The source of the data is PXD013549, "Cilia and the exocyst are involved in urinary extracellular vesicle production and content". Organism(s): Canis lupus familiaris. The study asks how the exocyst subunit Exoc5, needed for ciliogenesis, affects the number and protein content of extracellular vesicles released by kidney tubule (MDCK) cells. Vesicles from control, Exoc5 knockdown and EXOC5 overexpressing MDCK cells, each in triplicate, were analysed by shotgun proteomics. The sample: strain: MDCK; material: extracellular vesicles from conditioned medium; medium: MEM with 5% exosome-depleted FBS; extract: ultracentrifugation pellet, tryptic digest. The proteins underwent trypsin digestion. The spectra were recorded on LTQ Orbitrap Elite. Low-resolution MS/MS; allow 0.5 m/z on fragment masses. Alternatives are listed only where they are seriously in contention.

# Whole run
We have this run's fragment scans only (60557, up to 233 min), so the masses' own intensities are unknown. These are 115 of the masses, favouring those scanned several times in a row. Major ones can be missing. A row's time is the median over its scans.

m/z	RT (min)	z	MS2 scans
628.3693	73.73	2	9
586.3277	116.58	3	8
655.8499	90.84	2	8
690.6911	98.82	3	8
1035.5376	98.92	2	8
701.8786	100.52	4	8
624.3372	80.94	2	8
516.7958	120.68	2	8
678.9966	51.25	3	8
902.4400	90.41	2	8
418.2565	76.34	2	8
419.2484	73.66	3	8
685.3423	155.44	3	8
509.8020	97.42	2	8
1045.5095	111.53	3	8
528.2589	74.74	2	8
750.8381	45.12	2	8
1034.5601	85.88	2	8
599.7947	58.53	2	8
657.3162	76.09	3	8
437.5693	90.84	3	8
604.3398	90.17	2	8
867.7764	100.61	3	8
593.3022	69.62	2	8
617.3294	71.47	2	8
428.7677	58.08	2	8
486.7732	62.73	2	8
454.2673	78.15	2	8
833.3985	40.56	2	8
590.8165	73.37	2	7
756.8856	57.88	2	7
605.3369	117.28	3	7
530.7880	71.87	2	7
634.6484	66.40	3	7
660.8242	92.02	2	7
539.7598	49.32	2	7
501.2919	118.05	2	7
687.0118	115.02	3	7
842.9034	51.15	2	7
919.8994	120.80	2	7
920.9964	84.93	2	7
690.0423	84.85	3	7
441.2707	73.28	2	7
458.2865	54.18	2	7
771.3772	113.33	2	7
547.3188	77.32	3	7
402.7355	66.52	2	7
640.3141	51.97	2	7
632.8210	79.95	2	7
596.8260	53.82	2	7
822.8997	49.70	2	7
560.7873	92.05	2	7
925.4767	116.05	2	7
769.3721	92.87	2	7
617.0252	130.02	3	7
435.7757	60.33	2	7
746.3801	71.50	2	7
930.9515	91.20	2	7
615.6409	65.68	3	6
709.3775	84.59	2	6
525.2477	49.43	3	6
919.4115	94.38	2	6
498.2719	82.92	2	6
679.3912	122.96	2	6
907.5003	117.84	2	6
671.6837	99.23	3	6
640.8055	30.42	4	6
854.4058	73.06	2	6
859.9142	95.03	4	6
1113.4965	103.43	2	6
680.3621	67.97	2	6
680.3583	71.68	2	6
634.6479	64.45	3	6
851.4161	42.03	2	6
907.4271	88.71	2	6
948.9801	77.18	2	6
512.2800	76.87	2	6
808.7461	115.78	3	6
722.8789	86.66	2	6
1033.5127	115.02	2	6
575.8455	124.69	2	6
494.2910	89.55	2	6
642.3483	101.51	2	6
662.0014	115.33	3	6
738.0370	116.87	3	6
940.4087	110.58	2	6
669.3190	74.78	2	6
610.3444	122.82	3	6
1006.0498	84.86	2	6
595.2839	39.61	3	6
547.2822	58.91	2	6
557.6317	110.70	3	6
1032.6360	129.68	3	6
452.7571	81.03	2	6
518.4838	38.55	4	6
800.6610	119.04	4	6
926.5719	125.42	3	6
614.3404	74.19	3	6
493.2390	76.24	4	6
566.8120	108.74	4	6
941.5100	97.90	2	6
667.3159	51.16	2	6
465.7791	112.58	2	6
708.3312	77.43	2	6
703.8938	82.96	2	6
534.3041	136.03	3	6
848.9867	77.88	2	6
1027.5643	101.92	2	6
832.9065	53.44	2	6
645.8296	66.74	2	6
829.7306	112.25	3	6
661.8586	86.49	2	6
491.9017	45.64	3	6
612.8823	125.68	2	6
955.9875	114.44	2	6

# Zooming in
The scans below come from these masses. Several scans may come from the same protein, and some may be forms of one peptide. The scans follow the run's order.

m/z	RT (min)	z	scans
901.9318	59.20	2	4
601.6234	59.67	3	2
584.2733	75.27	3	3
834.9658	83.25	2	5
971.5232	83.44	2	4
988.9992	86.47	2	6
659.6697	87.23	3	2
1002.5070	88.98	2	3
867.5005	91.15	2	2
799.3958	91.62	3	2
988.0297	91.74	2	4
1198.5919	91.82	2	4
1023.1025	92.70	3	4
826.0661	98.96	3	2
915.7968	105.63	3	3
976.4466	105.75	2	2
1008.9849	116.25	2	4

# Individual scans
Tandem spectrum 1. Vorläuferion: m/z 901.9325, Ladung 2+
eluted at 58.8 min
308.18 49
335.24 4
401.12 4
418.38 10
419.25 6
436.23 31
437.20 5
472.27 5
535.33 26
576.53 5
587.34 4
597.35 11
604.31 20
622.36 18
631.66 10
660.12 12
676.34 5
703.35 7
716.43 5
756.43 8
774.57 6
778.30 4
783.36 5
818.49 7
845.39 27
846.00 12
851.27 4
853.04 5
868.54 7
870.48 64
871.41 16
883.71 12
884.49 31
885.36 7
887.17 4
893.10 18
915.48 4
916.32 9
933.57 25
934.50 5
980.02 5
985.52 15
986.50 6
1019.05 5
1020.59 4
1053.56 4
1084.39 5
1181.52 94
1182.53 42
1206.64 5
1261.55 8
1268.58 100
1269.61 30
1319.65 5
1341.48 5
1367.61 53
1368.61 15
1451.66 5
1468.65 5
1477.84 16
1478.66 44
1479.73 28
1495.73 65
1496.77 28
Best match: LH(+57.02)QVSPVDSGEYVC(+57.02)R
Est. probability: 0.85
Alternative assignments: (+57.02)-LHQVSPVDSGEYVC(+57.02)R 0.05
Localization is not certain.
Labelled peaks for the first candidate: 335.24: y2 +C(+57.02)R; 597.35: y4 +YV; 783.36: y6 +GE; 870.48: y7 +S; 985.52: y8 +D; 1084.39: y9 +V; 1181.52: y10 +P; 1268.58: y11 +S; 1367.61: y12 +V; 1495.73: y13 +Q; 845.39: y14++ +H(+57.02); 308.18: b2 +LH(+57.02); 436.23: b3 +Q; 535.33: b4 +V; 622.36: b5 +S; 818.49: b7 +PV; 933.57: b8 +D; 1020.59: b9 +S; 1206.64: b11 +GE; 1468.65: b13 +YV; 1478.66: y13-NH3; 418.38: b3-H2O; 604.31: b5-H2O; 915.48: b8-H2O; 1451.66: b13-NH3; 893.10: precursor-H2O++; 437.20: b3 isotope; 871.41: y7 isotope; 934.50: b8 isotope; 986.50: y8 isotope; 1182.53: y10 isotope; 1269.61: y11 isotope; 1368.61: y12 isotope; 1479.73: y13-NH3 isotope; 1496.77: y13 isotope

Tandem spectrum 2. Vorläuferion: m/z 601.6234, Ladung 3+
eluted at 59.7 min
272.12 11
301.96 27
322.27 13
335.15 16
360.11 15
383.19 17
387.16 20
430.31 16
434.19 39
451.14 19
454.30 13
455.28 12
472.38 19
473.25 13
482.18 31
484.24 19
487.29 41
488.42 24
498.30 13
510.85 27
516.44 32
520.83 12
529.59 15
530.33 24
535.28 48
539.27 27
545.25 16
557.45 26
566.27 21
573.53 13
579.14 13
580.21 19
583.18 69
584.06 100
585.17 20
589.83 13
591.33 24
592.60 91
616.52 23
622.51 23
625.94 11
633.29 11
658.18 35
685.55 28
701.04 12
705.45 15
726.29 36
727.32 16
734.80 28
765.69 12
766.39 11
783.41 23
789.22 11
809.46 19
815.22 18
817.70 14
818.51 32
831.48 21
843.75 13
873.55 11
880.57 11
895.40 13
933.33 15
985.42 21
The same neutral mass as scan 1, at another charge. A modification may sit on another residue here, which would move the fragments between the two sites. Shared peaks include scan 1's b4, b7, y2, y6 and y8.
Best match: (+57.02)-LHQVSPVDSGEYVC(+57.02)R
Est. probability: 0.50
Alternative assignments: LH(+57.02)QVSPVDSGEYVC(+57.02)R 0.20; something unlisted 0.30
Localization is not certain.
Labelled peaks for the first candidate: 335.15: y2 +C(+57.02)R; 434.19: y3 +V; 726.29: y5 +EY; 783.41: y6 +G; 985.42: y8 +DS; 591.33: y10++ +PV; 535.28: b4; 818.51: b7 +SPV; 510.85: b9++ +DS; 685.55: b12++ +GEY; 734.80: b13++ +V; 727.32: y5 isotope

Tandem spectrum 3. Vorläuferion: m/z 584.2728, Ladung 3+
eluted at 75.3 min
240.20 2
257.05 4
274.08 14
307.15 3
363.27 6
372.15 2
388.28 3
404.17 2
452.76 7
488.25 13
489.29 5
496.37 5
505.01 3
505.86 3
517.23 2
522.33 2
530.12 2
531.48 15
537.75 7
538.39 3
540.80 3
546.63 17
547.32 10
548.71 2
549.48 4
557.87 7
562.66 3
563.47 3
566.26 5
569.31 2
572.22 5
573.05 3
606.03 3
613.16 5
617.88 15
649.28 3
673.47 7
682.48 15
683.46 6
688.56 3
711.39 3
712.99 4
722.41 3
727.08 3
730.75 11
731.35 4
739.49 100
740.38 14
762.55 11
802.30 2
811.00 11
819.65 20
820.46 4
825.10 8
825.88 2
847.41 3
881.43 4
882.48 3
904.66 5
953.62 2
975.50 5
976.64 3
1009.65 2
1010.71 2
Best match: LC(+57.02)NEC(+57.02)VAGSFHLSTR
Est. probability: 0.99
Labelled peaks: 363.27: y3 +STR; 975.50: y9; 488.25: y9++; 617.88: y11++ +C(+57.02)V; 682.48: y12++ +E; 739.49: y13++ +N; 819.65: y14++ +C(+57.02); 546.63: y14+++; 274.08: b2 +LC(+57.02); 388.28: b3 +N; 517.23: b4 +E; 730.75: y13-H2O++ or y13-NH3++; 976.64: y9 isotope

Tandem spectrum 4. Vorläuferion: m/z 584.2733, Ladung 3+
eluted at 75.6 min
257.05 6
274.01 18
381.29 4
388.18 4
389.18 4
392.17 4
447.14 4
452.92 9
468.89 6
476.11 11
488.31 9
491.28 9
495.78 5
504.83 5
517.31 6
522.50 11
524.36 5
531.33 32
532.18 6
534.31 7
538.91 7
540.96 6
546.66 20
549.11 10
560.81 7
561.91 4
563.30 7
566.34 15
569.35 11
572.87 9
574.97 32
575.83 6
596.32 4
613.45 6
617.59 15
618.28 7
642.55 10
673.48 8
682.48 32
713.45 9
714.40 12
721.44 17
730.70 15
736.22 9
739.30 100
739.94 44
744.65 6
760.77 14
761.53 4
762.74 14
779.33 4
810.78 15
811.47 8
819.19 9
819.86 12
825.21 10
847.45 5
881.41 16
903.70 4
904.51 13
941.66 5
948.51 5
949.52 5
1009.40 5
Same precursor as scan 3 and at about the same time. The peaks in common include scan 3's b2, b3, b4, y9++, y12++, y13++ and y14+++.
Best match: LC(+57.02)NEC(+57.02)VAGSFHLSTR
Est. probability: 0.99
Labelled peaks: 476.11: y4; 613.45: y5 +H; 488.31: y9++; 682.48: y12++ +EC(+57.02)V; 739.30: y13++ +N; 546.66: y14+++ +C(+57.02); 274.01: b2 +LC(+57.02); 388.18: b3 +N; 517.31: b4 +E; 596.32: y5-NH3; 452.92: y8++ or b8++; 904.51: y8 or b8

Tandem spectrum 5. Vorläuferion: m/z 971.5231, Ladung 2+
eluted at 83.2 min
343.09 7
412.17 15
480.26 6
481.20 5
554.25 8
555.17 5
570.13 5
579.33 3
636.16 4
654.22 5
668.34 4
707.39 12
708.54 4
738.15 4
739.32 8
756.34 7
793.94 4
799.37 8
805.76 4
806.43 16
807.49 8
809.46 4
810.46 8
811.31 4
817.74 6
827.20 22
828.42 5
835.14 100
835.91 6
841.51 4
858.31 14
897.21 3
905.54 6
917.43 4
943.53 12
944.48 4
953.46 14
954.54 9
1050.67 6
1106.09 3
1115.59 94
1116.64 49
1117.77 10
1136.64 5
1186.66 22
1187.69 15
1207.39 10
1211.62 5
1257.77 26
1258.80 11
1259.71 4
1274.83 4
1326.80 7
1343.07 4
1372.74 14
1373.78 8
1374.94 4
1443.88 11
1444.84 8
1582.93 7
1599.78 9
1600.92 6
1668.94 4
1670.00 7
Best match: C(+57.02)LPQADAAPLVVQVHPAR
Est. probability: 0.99
Labelled peaks: 480.26: y4; 579.33: y5 +V; 707.39: y6 +Q; 806.43: y7 +V; 905.54: y8 +V; 1115.59: y10 +PL; 1186.66: y11 +A; 1257.77: y12 +A; 1372.74: y13 +D; 1443.88: y14 +A; 835.14: y16++ +PQ; 570.13: b5; 756.34: b7 +DA; 827.20: b8 +A; 1136.64: b11 +PLV; 1599.78: b15; 668.34: b6-NH3; 738.15: b7-H2O; 739.32: b7-NH3; 809.46: b8-H2O; 799.37: a8; 708.54: y6 isotope; 807.49: y7 isotope; 1116.64: y10 isotope; 1187.69: y11 isotope; 1258.80: y12 isotope; 1373.78: y13 isotope; 1600.92: b15 isotope

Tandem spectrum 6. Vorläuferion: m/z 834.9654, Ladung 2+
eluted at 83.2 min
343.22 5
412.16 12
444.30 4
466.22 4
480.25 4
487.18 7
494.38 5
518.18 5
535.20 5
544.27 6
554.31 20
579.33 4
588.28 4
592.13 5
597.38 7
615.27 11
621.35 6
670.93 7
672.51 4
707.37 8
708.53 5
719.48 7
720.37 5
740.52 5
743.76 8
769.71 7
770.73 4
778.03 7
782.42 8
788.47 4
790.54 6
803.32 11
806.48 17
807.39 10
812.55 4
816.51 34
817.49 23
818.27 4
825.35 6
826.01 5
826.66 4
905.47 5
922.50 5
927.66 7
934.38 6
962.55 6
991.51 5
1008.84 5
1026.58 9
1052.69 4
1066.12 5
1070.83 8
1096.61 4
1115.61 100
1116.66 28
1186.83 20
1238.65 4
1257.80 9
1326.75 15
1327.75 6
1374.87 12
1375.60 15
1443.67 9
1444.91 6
Against scan 5, the neutral mass is about 273.12 Da lighter. The peaks in common include scan 5's y5, y6, y7, y8, y10, y11, y12 and y14. Moved by the same mass: that scan's b8 to 554.31 (b6 here), b15 to 1326.75 (b13 here).
Best match: PQADAAPLVVQVHPAR
Est. probability: 0.99
Labelled peaks: 343.22: y3 +PAR; 480.25: y4 +H; 579.33: y5 +V; 707.37: y6 +Q; 806.48: y7 +V; 905.47: y8 +V; 1115.61: y10 +PL; 1186.83: y11 +A; 1257.80: y12 +A; 1443.67: y14 +AD; 412.16: b4; 554.31: b6 +AA; 962.55: b10; 1326.75: b13 +QVH; 788.47: y7-H2O; 466.22: b5-NH3; 826.01: precursor-H2O++; 807.39: y7 isotope; 1116.66: y10 isotope; 1327.75: b13 isotope

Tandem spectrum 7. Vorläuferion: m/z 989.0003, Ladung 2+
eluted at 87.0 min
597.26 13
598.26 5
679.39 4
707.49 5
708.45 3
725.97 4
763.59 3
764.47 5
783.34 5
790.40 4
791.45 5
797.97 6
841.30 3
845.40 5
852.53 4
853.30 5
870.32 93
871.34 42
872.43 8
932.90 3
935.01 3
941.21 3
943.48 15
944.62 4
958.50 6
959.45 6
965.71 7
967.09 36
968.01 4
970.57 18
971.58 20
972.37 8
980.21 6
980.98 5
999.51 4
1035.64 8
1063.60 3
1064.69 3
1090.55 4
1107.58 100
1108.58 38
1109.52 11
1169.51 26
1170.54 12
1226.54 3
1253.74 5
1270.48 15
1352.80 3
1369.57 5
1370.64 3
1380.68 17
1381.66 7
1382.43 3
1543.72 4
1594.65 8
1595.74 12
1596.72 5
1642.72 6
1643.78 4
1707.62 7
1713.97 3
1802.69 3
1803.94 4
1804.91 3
Best match: LRLPQVTPSDSGEYVC(+57.02)R
Est. probability: 0.99
Labelled peaks: 597.26: y4; 783.34: y6 +GE; 870.32: y7 +S; 1169.51: y10 +PSD; 1270.48: y11 +T; 1369.57: y12 +V; 1594.65: y14 +PQ; 797.97: y14++; 707.49: b6; 1107.58: b10; 1380.68: b13 +SGE; 1543.72: b14 +Y; 1642.72: b15 +V; 1802.69: b16 +C(+57.02); 853.30: y7-NH3; 790.40: b7-H2O; 791.45: b7-NH3; 1090.55: b10-NH3; 679.39: a6; 598.26: y4 isotope; 708.45: b6 isotope; 871.34: y7 isotope; 1108.58: b10 isotope; 1170.54: y10 isotope; 1370.64: y12 isotope; 1381.66: b13 isotope; 1643.78: b15 isotope

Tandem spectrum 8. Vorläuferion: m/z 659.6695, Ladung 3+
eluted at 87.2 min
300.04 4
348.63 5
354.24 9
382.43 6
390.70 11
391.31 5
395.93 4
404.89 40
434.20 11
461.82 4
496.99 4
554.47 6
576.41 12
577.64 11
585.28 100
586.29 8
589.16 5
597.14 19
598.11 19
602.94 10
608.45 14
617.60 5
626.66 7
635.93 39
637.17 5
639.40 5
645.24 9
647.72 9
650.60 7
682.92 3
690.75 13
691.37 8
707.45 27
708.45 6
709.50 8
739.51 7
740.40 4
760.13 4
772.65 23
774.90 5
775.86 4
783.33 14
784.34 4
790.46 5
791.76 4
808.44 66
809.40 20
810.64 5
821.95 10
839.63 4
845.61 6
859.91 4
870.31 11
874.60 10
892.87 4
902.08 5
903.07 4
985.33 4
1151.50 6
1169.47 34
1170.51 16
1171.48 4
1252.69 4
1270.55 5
Same neutral mass as scan 7, at another charge and at about the same time. Recurring here: that scan's b6, y4, y6, y7, y10 and y11.
Best match: LRLPQVTPSDSGEYVC(+57.02)R
Est. probability: 0.99
Labelled peaks: 434.20: y3 +VC(+57.02)R; 597.14: y4 +Y; 783.33: y6 +GE; 870.31: y7 +S; 985.33: y8 +D; 1169.47: y10 +PS; 585.28: y10++; 1270.55: y11 +T; 635.93: y11++; 608.45: b5; 707.45: b6 +V; 354.24: b6++; 808.44: b7 +T; 404.89: b7++; 496.99: b9++ +PS; 554.47: b10++ +D; 690.75: b13++ +SGE; 772.65: b14++ +Y; 821.95: b15++ +V; 902.08: b16++ +C(+57.02); 1151.50: y10-H2O; 576.41: y10-H2O++; 790.46: b7-H2O; 708.45: b6 isotope; 784.34: y6 isotope; 809.40: b7 isotope; 1170.51: y10 isotope

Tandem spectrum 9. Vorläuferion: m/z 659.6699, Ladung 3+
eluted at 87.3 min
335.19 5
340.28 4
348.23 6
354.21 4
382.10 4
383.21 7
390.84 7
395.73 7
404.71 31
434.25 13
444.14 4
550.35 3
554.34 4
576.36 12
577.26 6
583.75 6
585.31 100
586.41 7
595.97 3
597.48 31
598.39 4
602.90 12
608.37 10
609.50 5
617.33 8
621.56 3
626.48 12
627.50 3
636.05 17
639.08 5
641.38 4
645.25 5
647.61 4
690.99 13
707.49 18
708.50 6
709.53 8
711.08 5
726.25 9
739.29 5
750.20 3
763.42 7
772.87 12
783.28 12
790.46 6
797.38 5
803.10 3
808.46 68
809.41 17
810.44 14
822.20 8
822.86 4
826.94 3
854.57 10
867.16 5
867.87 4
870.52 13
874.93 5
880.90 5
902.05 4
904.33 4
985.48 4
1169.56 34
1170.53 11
Same precursor as scan 8 and at about the same time. The peaks in common include scan 8's y3, y4, y6, y7, y8, y10, y10++ and y11++.
Best match: LRLPQVTPSDSGEYVC(+57.02)R
Est. probability: 0.99
Labelled peaks: 335.19: y2 +C(+57.02)R; 434.25: y3 +V; 597.48: y4 +Y; 726.25: y5 +E; 783.28: y6 +G; 870.52: y7 +S; 985.48: y8 +D; 1169.56: y10 +PS; 585.31: y10++; 636.05: y11++ +T; 854.57: y15++; 383.21: b3 +LRL; 608.37: b5 +PQ; 707.49: b6 +V; 808.46: b7 +T; 404.71: b7++; 554.34: b10++ +PSD; 626.48: b12++ +SG; 690.99: b13++ +E; 772.87: b14++ +Y; 822.20: b15++ +V; 902.05: b16++ +C(+57.02); 576.36: y10-H2O++; 598.39: y4 isotope; 609.50: b5 isotope; 708.50: b6 isotope; 809.41: b7 isotope; 1170.53: y10 isotope

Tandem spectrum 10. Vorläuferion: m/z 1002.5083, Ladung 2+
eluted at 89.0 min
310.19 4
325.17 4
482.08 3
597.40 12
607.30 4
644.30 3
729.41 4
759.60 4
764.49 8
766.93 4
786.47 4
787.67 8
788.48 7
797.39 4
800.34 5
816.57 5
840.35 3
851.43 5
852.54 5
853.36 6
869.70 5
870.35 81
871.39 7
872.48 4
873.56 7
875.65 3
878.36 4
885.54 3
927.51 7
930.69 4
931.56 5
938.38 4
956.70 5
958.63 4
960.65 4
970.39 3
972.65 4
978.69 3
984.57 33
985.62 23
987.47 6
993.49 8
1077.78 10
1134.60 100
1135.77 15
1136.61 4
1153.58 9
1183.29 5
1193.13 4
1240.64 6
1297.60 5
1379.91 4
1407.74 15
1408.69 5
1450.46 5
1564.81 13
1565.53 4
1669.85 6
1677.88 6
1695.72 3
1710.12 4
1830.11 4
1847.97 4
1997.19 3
Best match: (+57.02)-LRLPQVSPADSGEYVC(+57.02)R
Est. probability: 0.70
Alternative assignments: something unlisted 0.30
Labelled peaks: 597.40: y4; 870.35: y7 +SGE; 1153.58: y10 +PAD; 1240.64: y11 +S; 1564.81: y14 +PQV; 1677.88: y15 +L; 764.49: b6; 851.43: b7 +S; 1134.60: b10 +PAD; 1407.74: b13 +SGE; 1669.85: b15 +YV; 1830.11: b16 +C(+57.02); 853.36: y7-NH3; 310.19: b2-NH3; 930.69: b8-H2O; 931.56: b8-NH3; 993.49: precursor-H2O++; 871.39: y7 isotope; 1135.77: b10 isotope; 1408.69: b13 isotope

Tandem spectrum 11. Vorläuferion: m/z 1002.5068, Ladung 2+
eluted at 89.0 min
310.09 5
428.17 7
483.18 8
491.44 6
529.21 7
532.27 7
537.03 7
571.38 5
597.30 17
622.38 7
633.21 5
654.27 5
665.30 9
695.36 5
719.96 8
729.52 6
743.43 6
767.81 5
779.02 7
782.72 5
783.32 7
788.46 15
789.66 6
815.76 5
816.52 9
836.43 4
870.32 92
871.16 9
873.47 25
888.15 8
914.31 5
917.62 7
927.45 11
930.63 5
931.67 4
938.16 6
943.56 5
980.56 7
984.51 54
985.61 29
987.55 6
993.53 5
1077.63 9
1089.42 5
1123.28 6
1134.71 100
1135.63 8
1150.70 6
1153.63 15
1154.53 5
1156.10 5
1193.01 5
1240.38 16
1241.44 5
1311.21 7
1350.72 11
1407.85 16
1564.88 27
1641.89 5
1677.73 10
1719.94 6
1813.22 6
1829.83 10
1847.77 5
Best match: (+57.02)-LRLPQVSPADSGEYVC(+57.02)R
Est. probability: 0.85
Alternative assignments: something unlisted 0.15
Labelled peaks: 597.30: y4; 783.32: y6 +GE; 870.32: y7 +S; 1153.63: y10 +PAD; 1240.38: y11 +S; 1564.88: y14 +PQV; 1677.73: y15 +L; 917.62: y16++ +R; 665.30: b5; 1134.71: b10; 1407.85: b13 +SGE; 1829.83: b16 +YVC(+57.02); 310.09: b2-NH3; 930.63: b8-H2O; 1641.89: a15; 993.53: precursor-H2O++; 871.16: y7 isotope; 1135.63: b10 isotope; 1154.53: y10 isotope; 1241.44: y11 isotope

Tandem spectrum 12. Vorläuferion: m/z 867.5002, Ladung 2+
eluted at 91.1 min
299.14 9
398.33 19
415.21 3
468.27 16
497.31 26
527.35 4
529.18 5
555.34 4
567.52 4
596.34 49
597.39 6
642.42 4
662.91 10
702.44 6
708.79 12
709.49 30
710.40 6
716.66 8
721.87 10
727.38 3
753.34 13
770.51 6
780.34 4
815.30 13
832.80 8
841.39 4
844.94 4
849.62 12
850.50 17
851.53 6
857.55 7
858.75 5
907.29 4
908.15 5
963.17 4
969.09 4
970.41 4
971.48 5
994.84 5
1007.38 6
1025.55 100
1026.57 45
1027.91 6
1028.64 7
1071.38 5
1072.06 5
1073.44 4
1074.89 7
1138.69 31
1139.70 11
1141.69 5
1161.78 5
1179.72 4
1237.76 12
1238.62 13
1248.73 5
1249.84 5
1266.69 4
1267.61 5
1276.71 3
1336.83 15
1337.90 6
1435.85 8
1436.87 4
Best match: (+57.02)-IQVVVLPASGASSPPVR
Est. probability: 0.75
Alternative assignments: something unlisted 0.25
Labelled peaks: 468.27: y4; 555.34: y5 +S; 642.42: y6 +S; 770.51: y8 +GA; 857.55: y9 +S; 1025.55: y11 +PA; 1138.69: y12 +L; 1237.76: y13 +V; 1336.83: y14 +V; 1435.85: y15 +V; 299.14: b2 +(+57.02)-IQ; 398.33: b3 +V; 497.31: b4 +V; 596.34: b5 +V; 709.49: b6 +L; 1179.72: b12; 1266.69: b13 +S; 753.34: y8-NH3; 1161.78: b12-H2O; 1248.73: b13-H2O; 849.62: a8; 597.39: b5 isotope; 710.40: b6 isotope; 1026.57: y11 isotope; 1139.70: y12 isotope; 1337.90: y14 isotope; 1436.87: y15 isotope

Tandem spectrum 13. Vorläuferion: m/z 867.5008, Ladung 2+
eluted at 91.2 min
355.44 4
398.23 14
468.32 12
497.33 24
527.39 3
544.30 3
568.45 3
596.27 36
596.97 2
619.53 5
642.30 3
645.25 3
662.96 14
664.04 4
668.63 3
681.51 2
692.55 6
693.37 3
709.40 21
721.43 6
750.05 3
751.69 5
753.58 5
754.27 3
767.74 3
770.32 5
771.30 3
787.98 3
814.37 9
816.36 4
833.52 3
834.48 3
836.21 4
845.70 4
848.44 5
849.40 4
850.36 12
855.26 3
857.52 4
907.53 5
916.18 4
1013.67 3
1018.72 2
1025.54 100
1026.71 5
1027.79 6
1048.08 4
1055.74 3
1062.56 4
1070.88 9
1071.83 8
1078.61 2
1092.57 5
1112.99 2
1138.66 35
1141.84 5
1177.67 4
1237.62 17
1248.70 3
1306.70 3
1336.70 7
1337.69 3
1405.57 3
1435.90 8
Best match: (+57.02)-IQVVVLPASGASSPPVR
Est. probability: 0.75
Alternative assignments: something unlisted 0.25
Labelled peaks: 468.32: y4; 642.30: y6 +SS; 770.32: y8 +GA; 857.52: y9 +S; 1025.54: y11 +PA; 1138.66: y12 +L; 1237.62: y13 +V; 1336.70: y14 +V; 1435.90: y15 +V; 398.23: b3 +(+57.02)-IQV; 497.33: b4 +V; 596.27: b5 +V; 709.40: b6 +L; 1092.57: b11; 692.55: b6-NH3; 1248.70: b13-H2O; 681.51: a6; 693.37: b6-NH3 isotope; 771.30: y8 isotope; 1026.71: y11 isotope; 1337.69: y14 isotope

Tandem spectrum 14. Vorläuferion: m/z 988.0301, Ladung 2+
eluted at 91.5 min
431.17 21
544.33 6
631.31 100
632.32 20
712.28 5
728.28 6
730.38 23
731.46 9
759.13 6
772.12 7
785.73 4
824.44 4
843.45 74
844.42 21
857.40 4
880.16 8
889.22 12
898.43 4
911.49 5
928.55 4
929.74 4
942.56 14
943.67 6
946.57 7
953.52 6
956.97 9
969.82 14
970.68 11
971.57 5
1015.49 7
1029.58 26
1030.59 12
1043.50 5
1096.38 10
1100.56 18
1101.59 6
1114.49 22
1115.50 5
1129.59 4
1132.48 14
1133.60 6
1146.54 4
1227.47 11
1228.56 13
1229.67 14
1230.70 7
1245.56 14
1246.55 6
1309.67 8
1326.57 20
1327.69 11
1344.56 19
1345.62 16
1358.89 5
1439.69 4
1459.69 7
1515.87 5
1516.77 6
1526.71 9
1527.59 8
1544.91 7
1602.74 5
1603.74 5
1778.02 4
Best match: VVSSSGTQEASVLVSIQQR
Est. probability: 0.99
Labelled peaks: 431.17: y3 +QQR; 544.33: y4 +I; 631.31: y5 +S; 730.38: y6 +V; 843.45: y7 +L; 942.56: y8 +V; 1029.58: y9 +S; 1100.56: y10 +A; 1229.67: y11 +E; 1515.87: y14 +GTQ; 1602.74: y15 +S; 889.22: y17++ +SS; 1132.48: b12; 1245.56: b13 +L; 1344.56: b14 +V; 1544.91: b16 +SI; 712.28: y6-H2O; 728.28: b8-H2O; 857.40: b9-H2O; 1015.49: b11-H2O; 1114.49: b12-H2O; 1227.47: b13-H2O; 1228.56: b13-NH3; 1326.57: b14-H2O; 1526.71: b16-H2O; 1516.77: a16; 632.32: y5 isotope; 731.46: y6 isotope; 844.42: y7 isotope; 943.67: y8 isotope; 1030.59: y9 isotope; 1101.59: y10 isotope; 1133.60: b12 isotope; 1230.70: y11 isotope; 1246.55: b13 isotope; 1327.69: b14-H2O isotope; 1345.62: b14 isotope; 1527.59: b16-H2O isotope; 1603.74: y15 isotope

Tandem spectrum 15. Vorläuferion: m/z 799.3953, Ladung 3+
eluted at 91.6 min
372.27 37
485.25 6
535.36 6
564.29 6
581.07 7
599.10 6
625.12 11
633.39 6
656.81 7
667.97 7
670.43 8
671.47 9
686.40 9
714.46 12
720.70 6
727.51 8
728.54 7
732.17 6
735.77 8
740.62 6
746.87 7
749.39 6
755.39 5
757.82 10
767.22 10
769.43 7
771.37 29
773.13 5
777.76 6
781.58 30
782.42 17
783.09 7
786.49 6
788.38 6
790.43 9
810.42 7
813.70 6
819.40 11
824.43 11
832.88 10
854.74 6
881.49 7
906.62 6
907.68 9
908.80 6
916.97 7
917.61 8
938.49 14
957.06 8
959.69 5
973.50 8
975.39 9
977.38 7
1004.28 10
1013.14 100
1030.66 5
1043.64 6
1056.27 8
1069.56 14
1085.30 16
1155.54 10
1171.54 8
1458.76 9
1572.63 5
Best match: C(+57.02)SATGSPAPTLQWTGGPGGQIPQK
Est. probability: 0.90
Labelled peaks: 372.27: y3 +PQK; 485.25: y4 +I; 670.43: y6 +GQ; 727.51: y7 +G; 824.43: y8 +P; 881.49: y9 +G; 938.49: y10 +G; 832.88: y16++; 916.97: y18++ +PA; 564.29: b6; 732.17: b8 +PA; 1171.54: b12; 1458.76: b14 +WT; 1572.63: b16 +GG; 1013.14: b21++; 1030.66: y21-H2O++; 749.39: b15-H2O++

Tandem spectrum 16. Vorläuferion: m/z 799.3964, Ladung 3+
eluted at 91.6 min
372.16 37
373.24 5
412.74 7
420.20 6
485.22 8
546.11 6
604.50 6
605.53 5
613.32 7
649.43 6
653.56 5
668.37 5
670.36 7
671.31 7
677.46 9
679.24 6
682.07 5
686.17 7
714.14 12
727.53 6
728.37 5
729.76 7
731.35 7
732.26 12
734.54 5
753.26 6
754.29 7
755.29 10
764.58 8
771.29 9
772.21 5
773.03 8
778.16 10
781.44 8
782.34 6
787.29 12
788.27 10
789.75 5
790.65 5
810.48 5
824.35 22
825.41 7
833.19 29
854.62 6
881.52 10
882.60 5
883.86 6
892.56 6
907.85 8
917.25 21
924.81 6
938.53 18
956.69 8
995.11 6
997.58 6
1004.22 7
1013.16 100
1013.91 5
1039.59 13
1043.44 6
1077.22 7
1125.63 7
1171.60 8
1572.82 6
The same precursor as scan 15 and at about the same time. Shared peaks include that scan's y4, y6, y7, y8, y9, y10, y16++ and y18++.
Best match: C(+57.02)SATGSPAPTLQWTGGPGGQIPQK
Est. probability: 0.99
Labelled peaks: 372.16: y3 +PQK; 485.22: y4 +I; 670.36: y6 +GQ; 727.53: y7 +G; 824.35: y8 +P; 412.74: y8++; 881.52: y9 +G; 938.53: y10 +G; 677.46: y13++ +QWT; 833.19: y16++ +PTL; 917.25: y18++ +PA; 420.20: b4; 732.26: b8; 1043.44: b11 +PTL; 1171.60: b12 +Q; 679.24: b13++ +W; 729.76: b14++ +T; 1572.82: b16 +GG; 787.29: b16++; 892.56: b19++ +PGG; 956.69: b20++ +Q; 1013.16: b21++ +I; 1125.63: b23++ +PQ; 907.85: y18-H2O++; 546.11: b6-H2O; 714.14: b8-H2O; 778.16: b16-H2O++; 1039.59: y11 or y21++; 373.24: y3 isotope; 825.41: y8 isotope; 882.60: y9 isotope

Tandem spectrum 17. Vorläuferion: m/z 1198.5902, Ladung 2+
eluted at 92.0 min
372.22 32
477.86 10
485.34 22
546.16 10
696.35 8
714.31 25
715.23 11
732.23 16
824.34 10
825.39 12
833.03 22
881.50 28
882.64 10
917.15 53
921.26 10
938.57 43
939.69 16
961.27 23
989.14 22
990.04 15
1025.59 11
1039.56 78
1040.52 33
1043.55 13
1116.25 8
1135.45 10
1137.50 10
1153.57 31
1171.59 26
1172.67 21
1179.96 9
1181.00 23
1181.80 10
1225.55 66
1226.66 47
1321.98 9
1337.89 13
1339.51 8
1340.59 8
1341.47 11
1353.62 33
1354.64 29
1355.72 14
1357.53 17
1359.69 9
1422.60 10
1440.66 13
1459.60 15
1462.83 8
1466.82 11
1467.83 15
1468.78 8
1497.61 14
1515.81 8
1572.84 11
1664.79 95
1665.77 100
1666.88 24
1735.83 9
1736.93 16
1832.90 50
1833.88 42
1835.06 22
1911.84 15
Same neutral mass as scan 16, at another charge and at about the same time. Recurring here: that scan's b16, y3, y4, y8, y9, y10, y16++ and y18++.
Best match: C(+57.02)SATGSPAPTLQWTGGPGGQIPQK
Est. probability: 0.99
Labelled peaks: 372.22: y3 +PQK; 485.34: y4 +I; 824.34: y8; 881.50: y9 +G; 938.57: y10 +G; 1039.56: y11 +T; 1225.55: y12 +W; 1353.62: y13 +Q; 1466.82: y14 +L; 1664.79: y16 +PT; 833.03: y16++; 1735.83: y17 +A; 1832.90: y18 +P; 917.15: y18++; 989.14: y20++ +GS; 732.23: b8; 1043.55: b11 +PTL; 1171.59: b12 +Q; 1357.53: b13 +W; 1515.81: b15 +TG; 1572.84: b16 +G; 1911.84: b20; 546.16: b6-H2O; 714.31: b8-H2O; 1025.59: b11-H2O; 1153.57: b12-H2O; 1339.51: b13-H2O; 1340.59: b13-NH3; 1440.66: b14-H2O; 1497.61: b15-H2O; 715.23: b8-H2O isotope; 882.64: y9 isotope; 939.69: y10 isotope; 1040.52: y11 isotope; 1172.67: b12 isotope; 1226.66: y12 isotope; 1354.64: y13 isotope; 1665.77: y16 isotope; 1833.88: y18 isotope

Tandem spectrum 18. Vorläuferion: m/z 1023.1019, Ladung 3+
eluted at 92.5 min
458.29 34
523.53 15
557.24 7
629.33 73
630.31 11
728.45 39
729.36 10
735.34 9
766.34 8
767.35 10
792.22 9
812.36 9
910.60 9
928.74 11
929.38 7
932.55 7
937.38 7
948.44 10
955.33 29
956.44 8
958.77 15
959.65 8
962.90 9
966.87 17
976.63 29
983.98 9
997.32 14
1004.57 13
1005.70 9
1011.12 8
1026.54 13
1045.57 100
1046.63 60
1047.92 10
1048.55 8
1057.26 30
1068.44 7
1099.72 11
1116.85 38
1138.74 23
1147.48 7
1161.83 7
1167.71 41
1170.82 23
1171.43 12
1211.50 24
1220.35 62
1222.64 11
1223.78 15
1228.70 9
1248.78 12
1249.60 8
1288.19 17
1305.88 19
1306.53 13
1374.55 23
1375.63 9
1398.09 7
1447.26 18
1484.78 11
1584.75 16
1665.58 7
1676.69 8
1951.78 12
Best match: C(+57.02)TAC(+57.02)ELGYAGQYC(+57.02)EQC(+57.02)APGYVGNPSVR
Est. probability: 0.99
Labelled peaks: 458.29: y4; 629.33: y6 +GN; 728.45: y7 +V; 948.44: y9 +GY; 1045.57: y10 +P; 523.53: y10++; 767.35: y14++; 928.74: y16++ +YC(+57.02); 1057.26: y19++ +AGQ; 1138.74: y20++ +Y; 1223.78: y22++ +LG; 1288.19: y23++ +E; 735.34: b6; 792.22: b7 +G; 955.33: b8 +Y; 1026.54: b9 +A; 1211.50: b11 +GQ; 1374.55: b12 +Y; 1951.78: b16; 976.63: b16++; 1170.82: b20++; 1220.35: b21++ +V; 1248.78: b22++ +G; 1305.88: b23++ +N; 1447.26: b26++ +PSV; 1676.69: y15-NH3; 983.98: y17-H2O++; 937.38: b8-H2O; 630.31: y6 isotope; 729.36: y7 isotope; 956.44: b8 isotope; 1046.63: y10 isotope; 1375.63: b12 isotope

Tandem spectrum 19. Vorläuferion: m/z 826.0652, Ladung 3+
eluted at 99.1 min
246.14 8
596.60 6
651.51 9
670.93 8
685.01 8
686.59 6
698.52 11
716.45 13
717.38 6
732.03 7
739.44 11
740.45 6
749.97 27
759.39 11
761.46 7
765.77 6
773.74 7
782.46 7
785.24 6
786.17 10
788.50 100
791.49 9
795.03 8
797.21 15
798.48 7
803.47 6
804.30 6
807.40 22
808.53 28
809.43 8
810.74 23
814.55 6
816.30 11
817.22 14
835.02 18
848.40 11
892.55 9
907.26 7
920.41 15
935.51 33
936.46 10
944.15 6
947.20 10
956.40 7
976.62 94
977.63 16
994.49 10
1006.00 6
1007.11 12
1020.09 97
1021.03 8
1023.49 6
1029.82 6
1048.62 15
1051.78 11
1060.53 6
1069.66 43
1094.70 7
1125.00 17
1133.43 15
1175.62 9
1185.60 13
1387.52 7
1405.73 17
Best match: LPQVSPADSGEYVC(+57.02)RVENEAGAK
Est. probability: 0.90
Labelled peaks: 817.22: y8; 1133.43: y10 +C(+57.02)R; 698.52: y12++ +YV; 791.49: y14++ +GE; 835.02: y15++ +S; 892.55: y16++ +D; 976.62: y18++ +PA; 651.51: y18+++; 1020.09: y19++ +S; 1069.66: y20++ +V; 788.50: y22+++ +PQ; 808.53: b8; 956.40: y9-NH3; 1060.53: y20-H2O++; 935.51: b17-H2O++ or b10-NH3; 809.43: b8 isotope

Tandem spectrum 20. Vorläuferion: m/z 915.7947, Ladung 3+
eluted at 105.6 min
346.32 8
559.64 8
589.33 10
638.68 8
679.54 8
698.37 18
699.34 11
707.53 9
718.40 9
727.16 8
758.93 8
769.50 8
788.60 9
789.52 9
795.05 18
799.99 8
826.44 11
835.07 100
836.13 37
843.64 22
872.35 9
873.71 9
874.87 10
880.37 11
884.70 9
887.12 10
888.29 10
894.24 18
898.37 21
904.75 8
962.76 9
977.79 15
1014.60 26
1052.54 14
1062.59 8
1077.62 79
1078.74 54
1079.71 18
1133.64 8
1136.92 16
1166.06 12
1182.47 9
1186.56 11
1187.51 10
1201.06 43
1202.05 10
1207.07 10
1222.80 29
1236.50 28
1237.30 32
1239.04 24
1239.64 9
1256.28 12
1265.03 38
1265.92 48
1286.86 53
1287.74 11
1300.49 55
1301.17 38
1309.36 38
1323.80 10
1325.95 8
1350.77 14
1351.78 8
Compared with scan 19, the neutral mass is about 269.19 Da heavier. Recurring here: that scan's y12++, y15++ and y22+++. Shifted by that mass: scan 19's b8 to 1077.62 (b10 here).
Best match: LRLPQVSPADSGEYVC(+57.02)RVENEAGAK
Est. probability: 0.99
Labelled peaks: 346.32: y4; 589.33: y6 +NE; 718.40: y7 +E; 698.37: y12++; 835.07: y15++ +SGE; 1182.47: y22++; 788.60: y22+++; 1239.04: y23++ +L; 707.53: b6; 962.76: b9 +SPA; 1077.62: b10 +D; 1350.77: b13 +SGE; 887.12: b16++ +YVC(+57.02); 1014.60: b18++ +RV; 1201.06: b21++ +ENE; 1236.50: b22++ +A; 1265.03: b23++ +G; 843.64: b23+++; 1300.49: b24++ +A; 679.54: a6; 1133.64: y10 or y21++; 1078.74: b10 isotope; 1351.78: b13 isotope

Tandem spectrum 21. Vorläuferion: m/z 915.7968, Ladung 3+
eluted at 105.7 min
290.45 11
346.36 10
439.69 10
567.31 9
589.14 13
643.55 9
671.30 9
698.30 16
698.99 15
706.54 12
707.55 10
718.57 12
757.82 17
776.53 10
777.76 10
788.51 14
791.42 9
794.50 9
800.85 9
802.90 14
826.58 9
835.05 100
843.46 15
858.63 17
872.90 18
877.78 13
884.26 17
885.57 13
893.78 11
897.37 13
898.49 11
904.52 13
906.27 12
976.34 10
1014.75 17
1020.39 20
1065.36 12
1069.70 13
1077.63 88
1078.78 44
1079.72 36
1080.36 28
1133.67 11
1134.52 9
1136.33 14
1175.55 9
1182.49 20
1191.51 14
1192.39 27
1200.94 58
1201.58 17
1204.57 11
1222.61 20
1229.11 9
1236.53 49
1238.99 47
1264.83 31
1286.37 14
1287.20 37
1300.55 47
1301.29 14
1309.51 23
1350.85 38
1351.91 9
The same precursor as scan 20 and at about the same time. The peaks in common include that scan's y4, y6, y7, y12++, y15++, y22++, y22+++ and y23++.
Best match: LRLPQVSPADSGEYVC(+57.02)RVENEAGAK
Est. probability: 0.99
Labelled peaks: 346.36: y4; 589.14: y6 +NE; 718.57: y7 +E; 567.31: y10++ +C(+57.02)RV; 698.30: y12++ +YV; 791.42: y14++ +GE; 835.05: y15++ +S; 976.34: y18++ +PAD; 1020.39: y19++ +S; 1069.70: y20++ +V; 1182.49: y22++ +PQ; 788.51: y22+++; 1238.99: y23++ +L; 794.50: b7; 1077.63: b10 +PAD; 1350.85: b13 +SGE; 1014.75: b18++; 1136.33: b20++ +EN; 1200.94: b21++ +E; 1236.53: b22++ +A; 1264.83: b23++ +G; 1300.55: b24++ +A; 776.53: b7-H2O; 757.82: b14++ or b20+++; 1133.67: y10 or y21++; 1078.78: b10 isotope; 1351.91: b13 isotope

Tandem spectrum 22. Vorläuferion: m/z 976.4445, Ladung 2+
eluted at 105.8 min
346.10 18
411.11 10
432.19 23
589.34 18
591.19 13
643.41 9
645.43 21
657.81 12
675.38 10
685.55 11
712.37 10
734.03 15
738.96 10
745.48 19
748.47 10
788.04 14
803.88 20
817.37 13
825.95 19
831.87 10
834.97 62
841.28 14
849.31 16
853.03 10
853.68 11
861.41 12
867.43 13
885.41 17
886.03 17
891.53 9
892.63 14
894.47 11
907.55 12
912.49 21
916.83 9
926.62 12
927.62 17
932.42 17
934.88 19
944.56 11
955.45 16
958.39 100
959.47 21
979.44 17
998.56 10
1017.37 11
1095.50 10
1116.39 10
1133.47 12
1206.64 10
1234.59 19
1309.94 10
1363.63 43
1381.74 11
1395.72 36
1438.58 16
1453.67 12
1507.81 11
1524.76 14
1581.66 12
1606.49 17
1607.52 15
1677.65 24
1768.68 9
Against scan 19, the neutral mass is about 524.30 Da lighter. Recurring here: that scan's y8, y10, y15++ and y16++.
Best match: PADSGEYVC(+57.02)RVENEAGAK
Est. probability: 0.99
Labelled peaks: 346.10: y4; 589.34: y6 +NE; 817.37: y8 +VE; 1133.47: y10 +C(+57.02)R; 1395.72: y12 +YV; 1524.76: y13 +E; 1581.66: y14 +G; 834.97: y15++ +S; 892.63: y16++ +D; 979.44: b9; 1234.59: b11 +RV; 1363.63: b12 +E; 803.88: b14++ +NE; 1677.65: b15 +A

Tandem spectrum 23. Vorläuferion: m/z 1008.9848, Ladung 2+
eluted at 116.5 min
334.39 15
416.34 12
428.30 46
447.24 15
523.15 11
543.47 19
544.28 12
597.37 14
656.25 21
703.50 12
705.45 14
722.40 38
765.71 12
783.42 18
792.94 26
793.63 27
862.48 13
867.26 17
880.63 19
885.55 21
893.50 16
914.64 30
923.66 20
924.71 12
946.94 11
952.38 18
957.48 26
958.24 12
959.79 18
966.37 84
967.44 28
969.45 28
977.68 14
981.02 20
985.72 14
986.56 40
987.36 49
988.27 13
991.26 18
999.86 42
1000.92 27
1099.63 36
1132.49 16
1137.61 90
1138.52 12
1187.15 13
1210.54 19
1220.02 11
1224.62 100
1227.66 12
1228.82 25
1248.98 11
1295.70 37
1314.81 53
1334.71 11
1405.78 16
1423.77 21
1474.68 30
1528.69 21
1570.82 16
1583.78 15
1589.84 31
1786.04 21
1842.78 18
Best match: (+57.02)-LYIFQASPADAGEYVC(+57.02)R
Est. probability: 0.85
Alternative assignments: something unlisted 0.15
Labelled peaks: 597.37: y4; 783.42: y6 +GE; 969.45: y8 +DA; 1137.61: y10 +PA; 1224.62: y11 +S; 1295.70: y12 +A; 1423.77: y13 +Q; 1570.82: y14 +F; 334.39: b2 +(+57.02)-LY; 447.24: b3 +I; 722.40: b5 +FQ; 793.63: b6 +A; 880.63: b7 +S; 977.68: b8 +P; 1583.78: b14; 416.34: y3-H2O; 1405.78: y13-H2O; 705.45: b5-NH3; 862.48: b7-H2O; 999.86: precursor-H2O++; 1138.52: y10 isotope

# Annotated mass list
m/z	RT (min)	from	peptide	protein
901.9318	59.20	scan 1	LH(+57.02)QVSPVDSGEYVC(+57.02)R (site uncertain)	Basement membrane-specific heparan sulfate proteoglycan core protein (A0A8C0RWF7)
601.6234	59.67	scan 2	(+57.02)-LHQVSPVDSGEYVC(+57.02)R (uncertain)	Basement membrane-specific heparan sulfate proteoglycan core protein (A0A8C0RWF7), if the peptide is right
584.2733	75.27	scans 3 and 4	LC(+57.02)NEC(+57.02)VAGSFHLSTR	Basement membrane-specific heparan sulfate proteoglycan core protein (A0A8C0RWF7)
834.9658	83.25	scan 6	PQADAAPLVVQVHPAR	Basement membrane-specific heparan sulfate proteoglycan core protein (A0A8C0RWF7)
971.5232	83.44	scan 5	C(+57.02)LPQADAAPLVVQVHPAR	Basement membrane-specific heparan sulfate proteoglycan core protein (A0A8C0RWF7)
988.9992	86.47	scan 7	LRLPQVTPSDSGEYVC(+57.02)R	Basement membrane-specific heparan sulfate proteoglycan core protein (A0A8C0RWF7)
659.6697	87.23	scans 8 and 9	LRLPQVTPSDSGEYVC(+57.02)R	Basement membrane-specific heparan sulfate proteoglycan core protein (A0A8C0RWF7)
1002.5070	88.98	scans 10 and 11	(+57.02)-LRLPQVSPADSGEYVC(+57.02)R	Basement membrane-specific heparan sulfate proteoglycan core protein (A0A8C0RWF7)
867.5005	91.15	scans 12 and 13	(+57.02)-IQVVVLPASGASSPPVR (uncertain)	Basement membrane-specific heparan sulfate proteoglycan core protein (A0A8C0RWF7), if the peptide is right
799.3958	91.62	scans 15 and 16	C(+57.02)SATGSPAPTLQWTGGPGGQIPQK	Basement membrane-specific heparan sulfate proteoglycan core protein (A0A8C0RWF7)
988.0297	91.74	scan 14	VVSSSGTQEASVLVSIQQR	Basement membrane-specific heparan sulfate proteoglycan core protein (A0A8C0RWF7)
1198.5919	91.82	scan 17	C(+57.02)SATGSPAPTLQWTGGPGGQIPQK	Basement membrane-specific heparan sulfate proteoglycan core protein (A0A8C0RWF7)
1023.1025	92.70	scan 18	C(+57.02)TAC(+57.02)ELGYAGQYC(+57.02)EQC(+57.02)APGYVGNPSVR	Basement membrane-specific heparan sulfate proteoglycan core protein (A0A8C0RWF7)
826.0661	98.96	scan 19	LPQVSPADSGEYVC(+57.02)RVENEAGAK	Basement membrane-specific heparan sulfate proteoglycan core protein (A0A8C0RWF7)
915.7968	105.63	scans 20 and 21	LRLPQVSPADSGEYVC(+57.02)RVENEAGAK	Basement membrane-specific heparan sulfate proteoglycan core protein (A0A8C0RWF7)
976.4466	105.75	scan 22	PADSGEYVC(+57.02)RVENEAGAK	Basement membrane-specific heparan sulfate proteoglycan core protein (A0A8C0RWF7)
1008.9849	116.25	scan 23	(+57.02)-LYIFQASPADAGEYVC(+57.02)R	Basement membrane-specific heparan sulfate proteoglycan core protein (A0A8C0RWF7)

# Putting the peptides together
- Scans 1, 3, 4, 5, 6, 7, 8, 9, 11, 14, 15, 16, 17, 18, 19, 20, 21, 22 and 23: 13 peptides of Basement membrane-specific heparan sulfate proteoglycan core protein (A0A8C0RWF7). These scans cover residues 677-691, 1413-1439, 1443-1460, 1662-1685, 1877-1901, 1984-2000, 2082-2096 and 2176-2211 of its 4074 residues. Scans 2, 10, 12 and 13 may belong here too.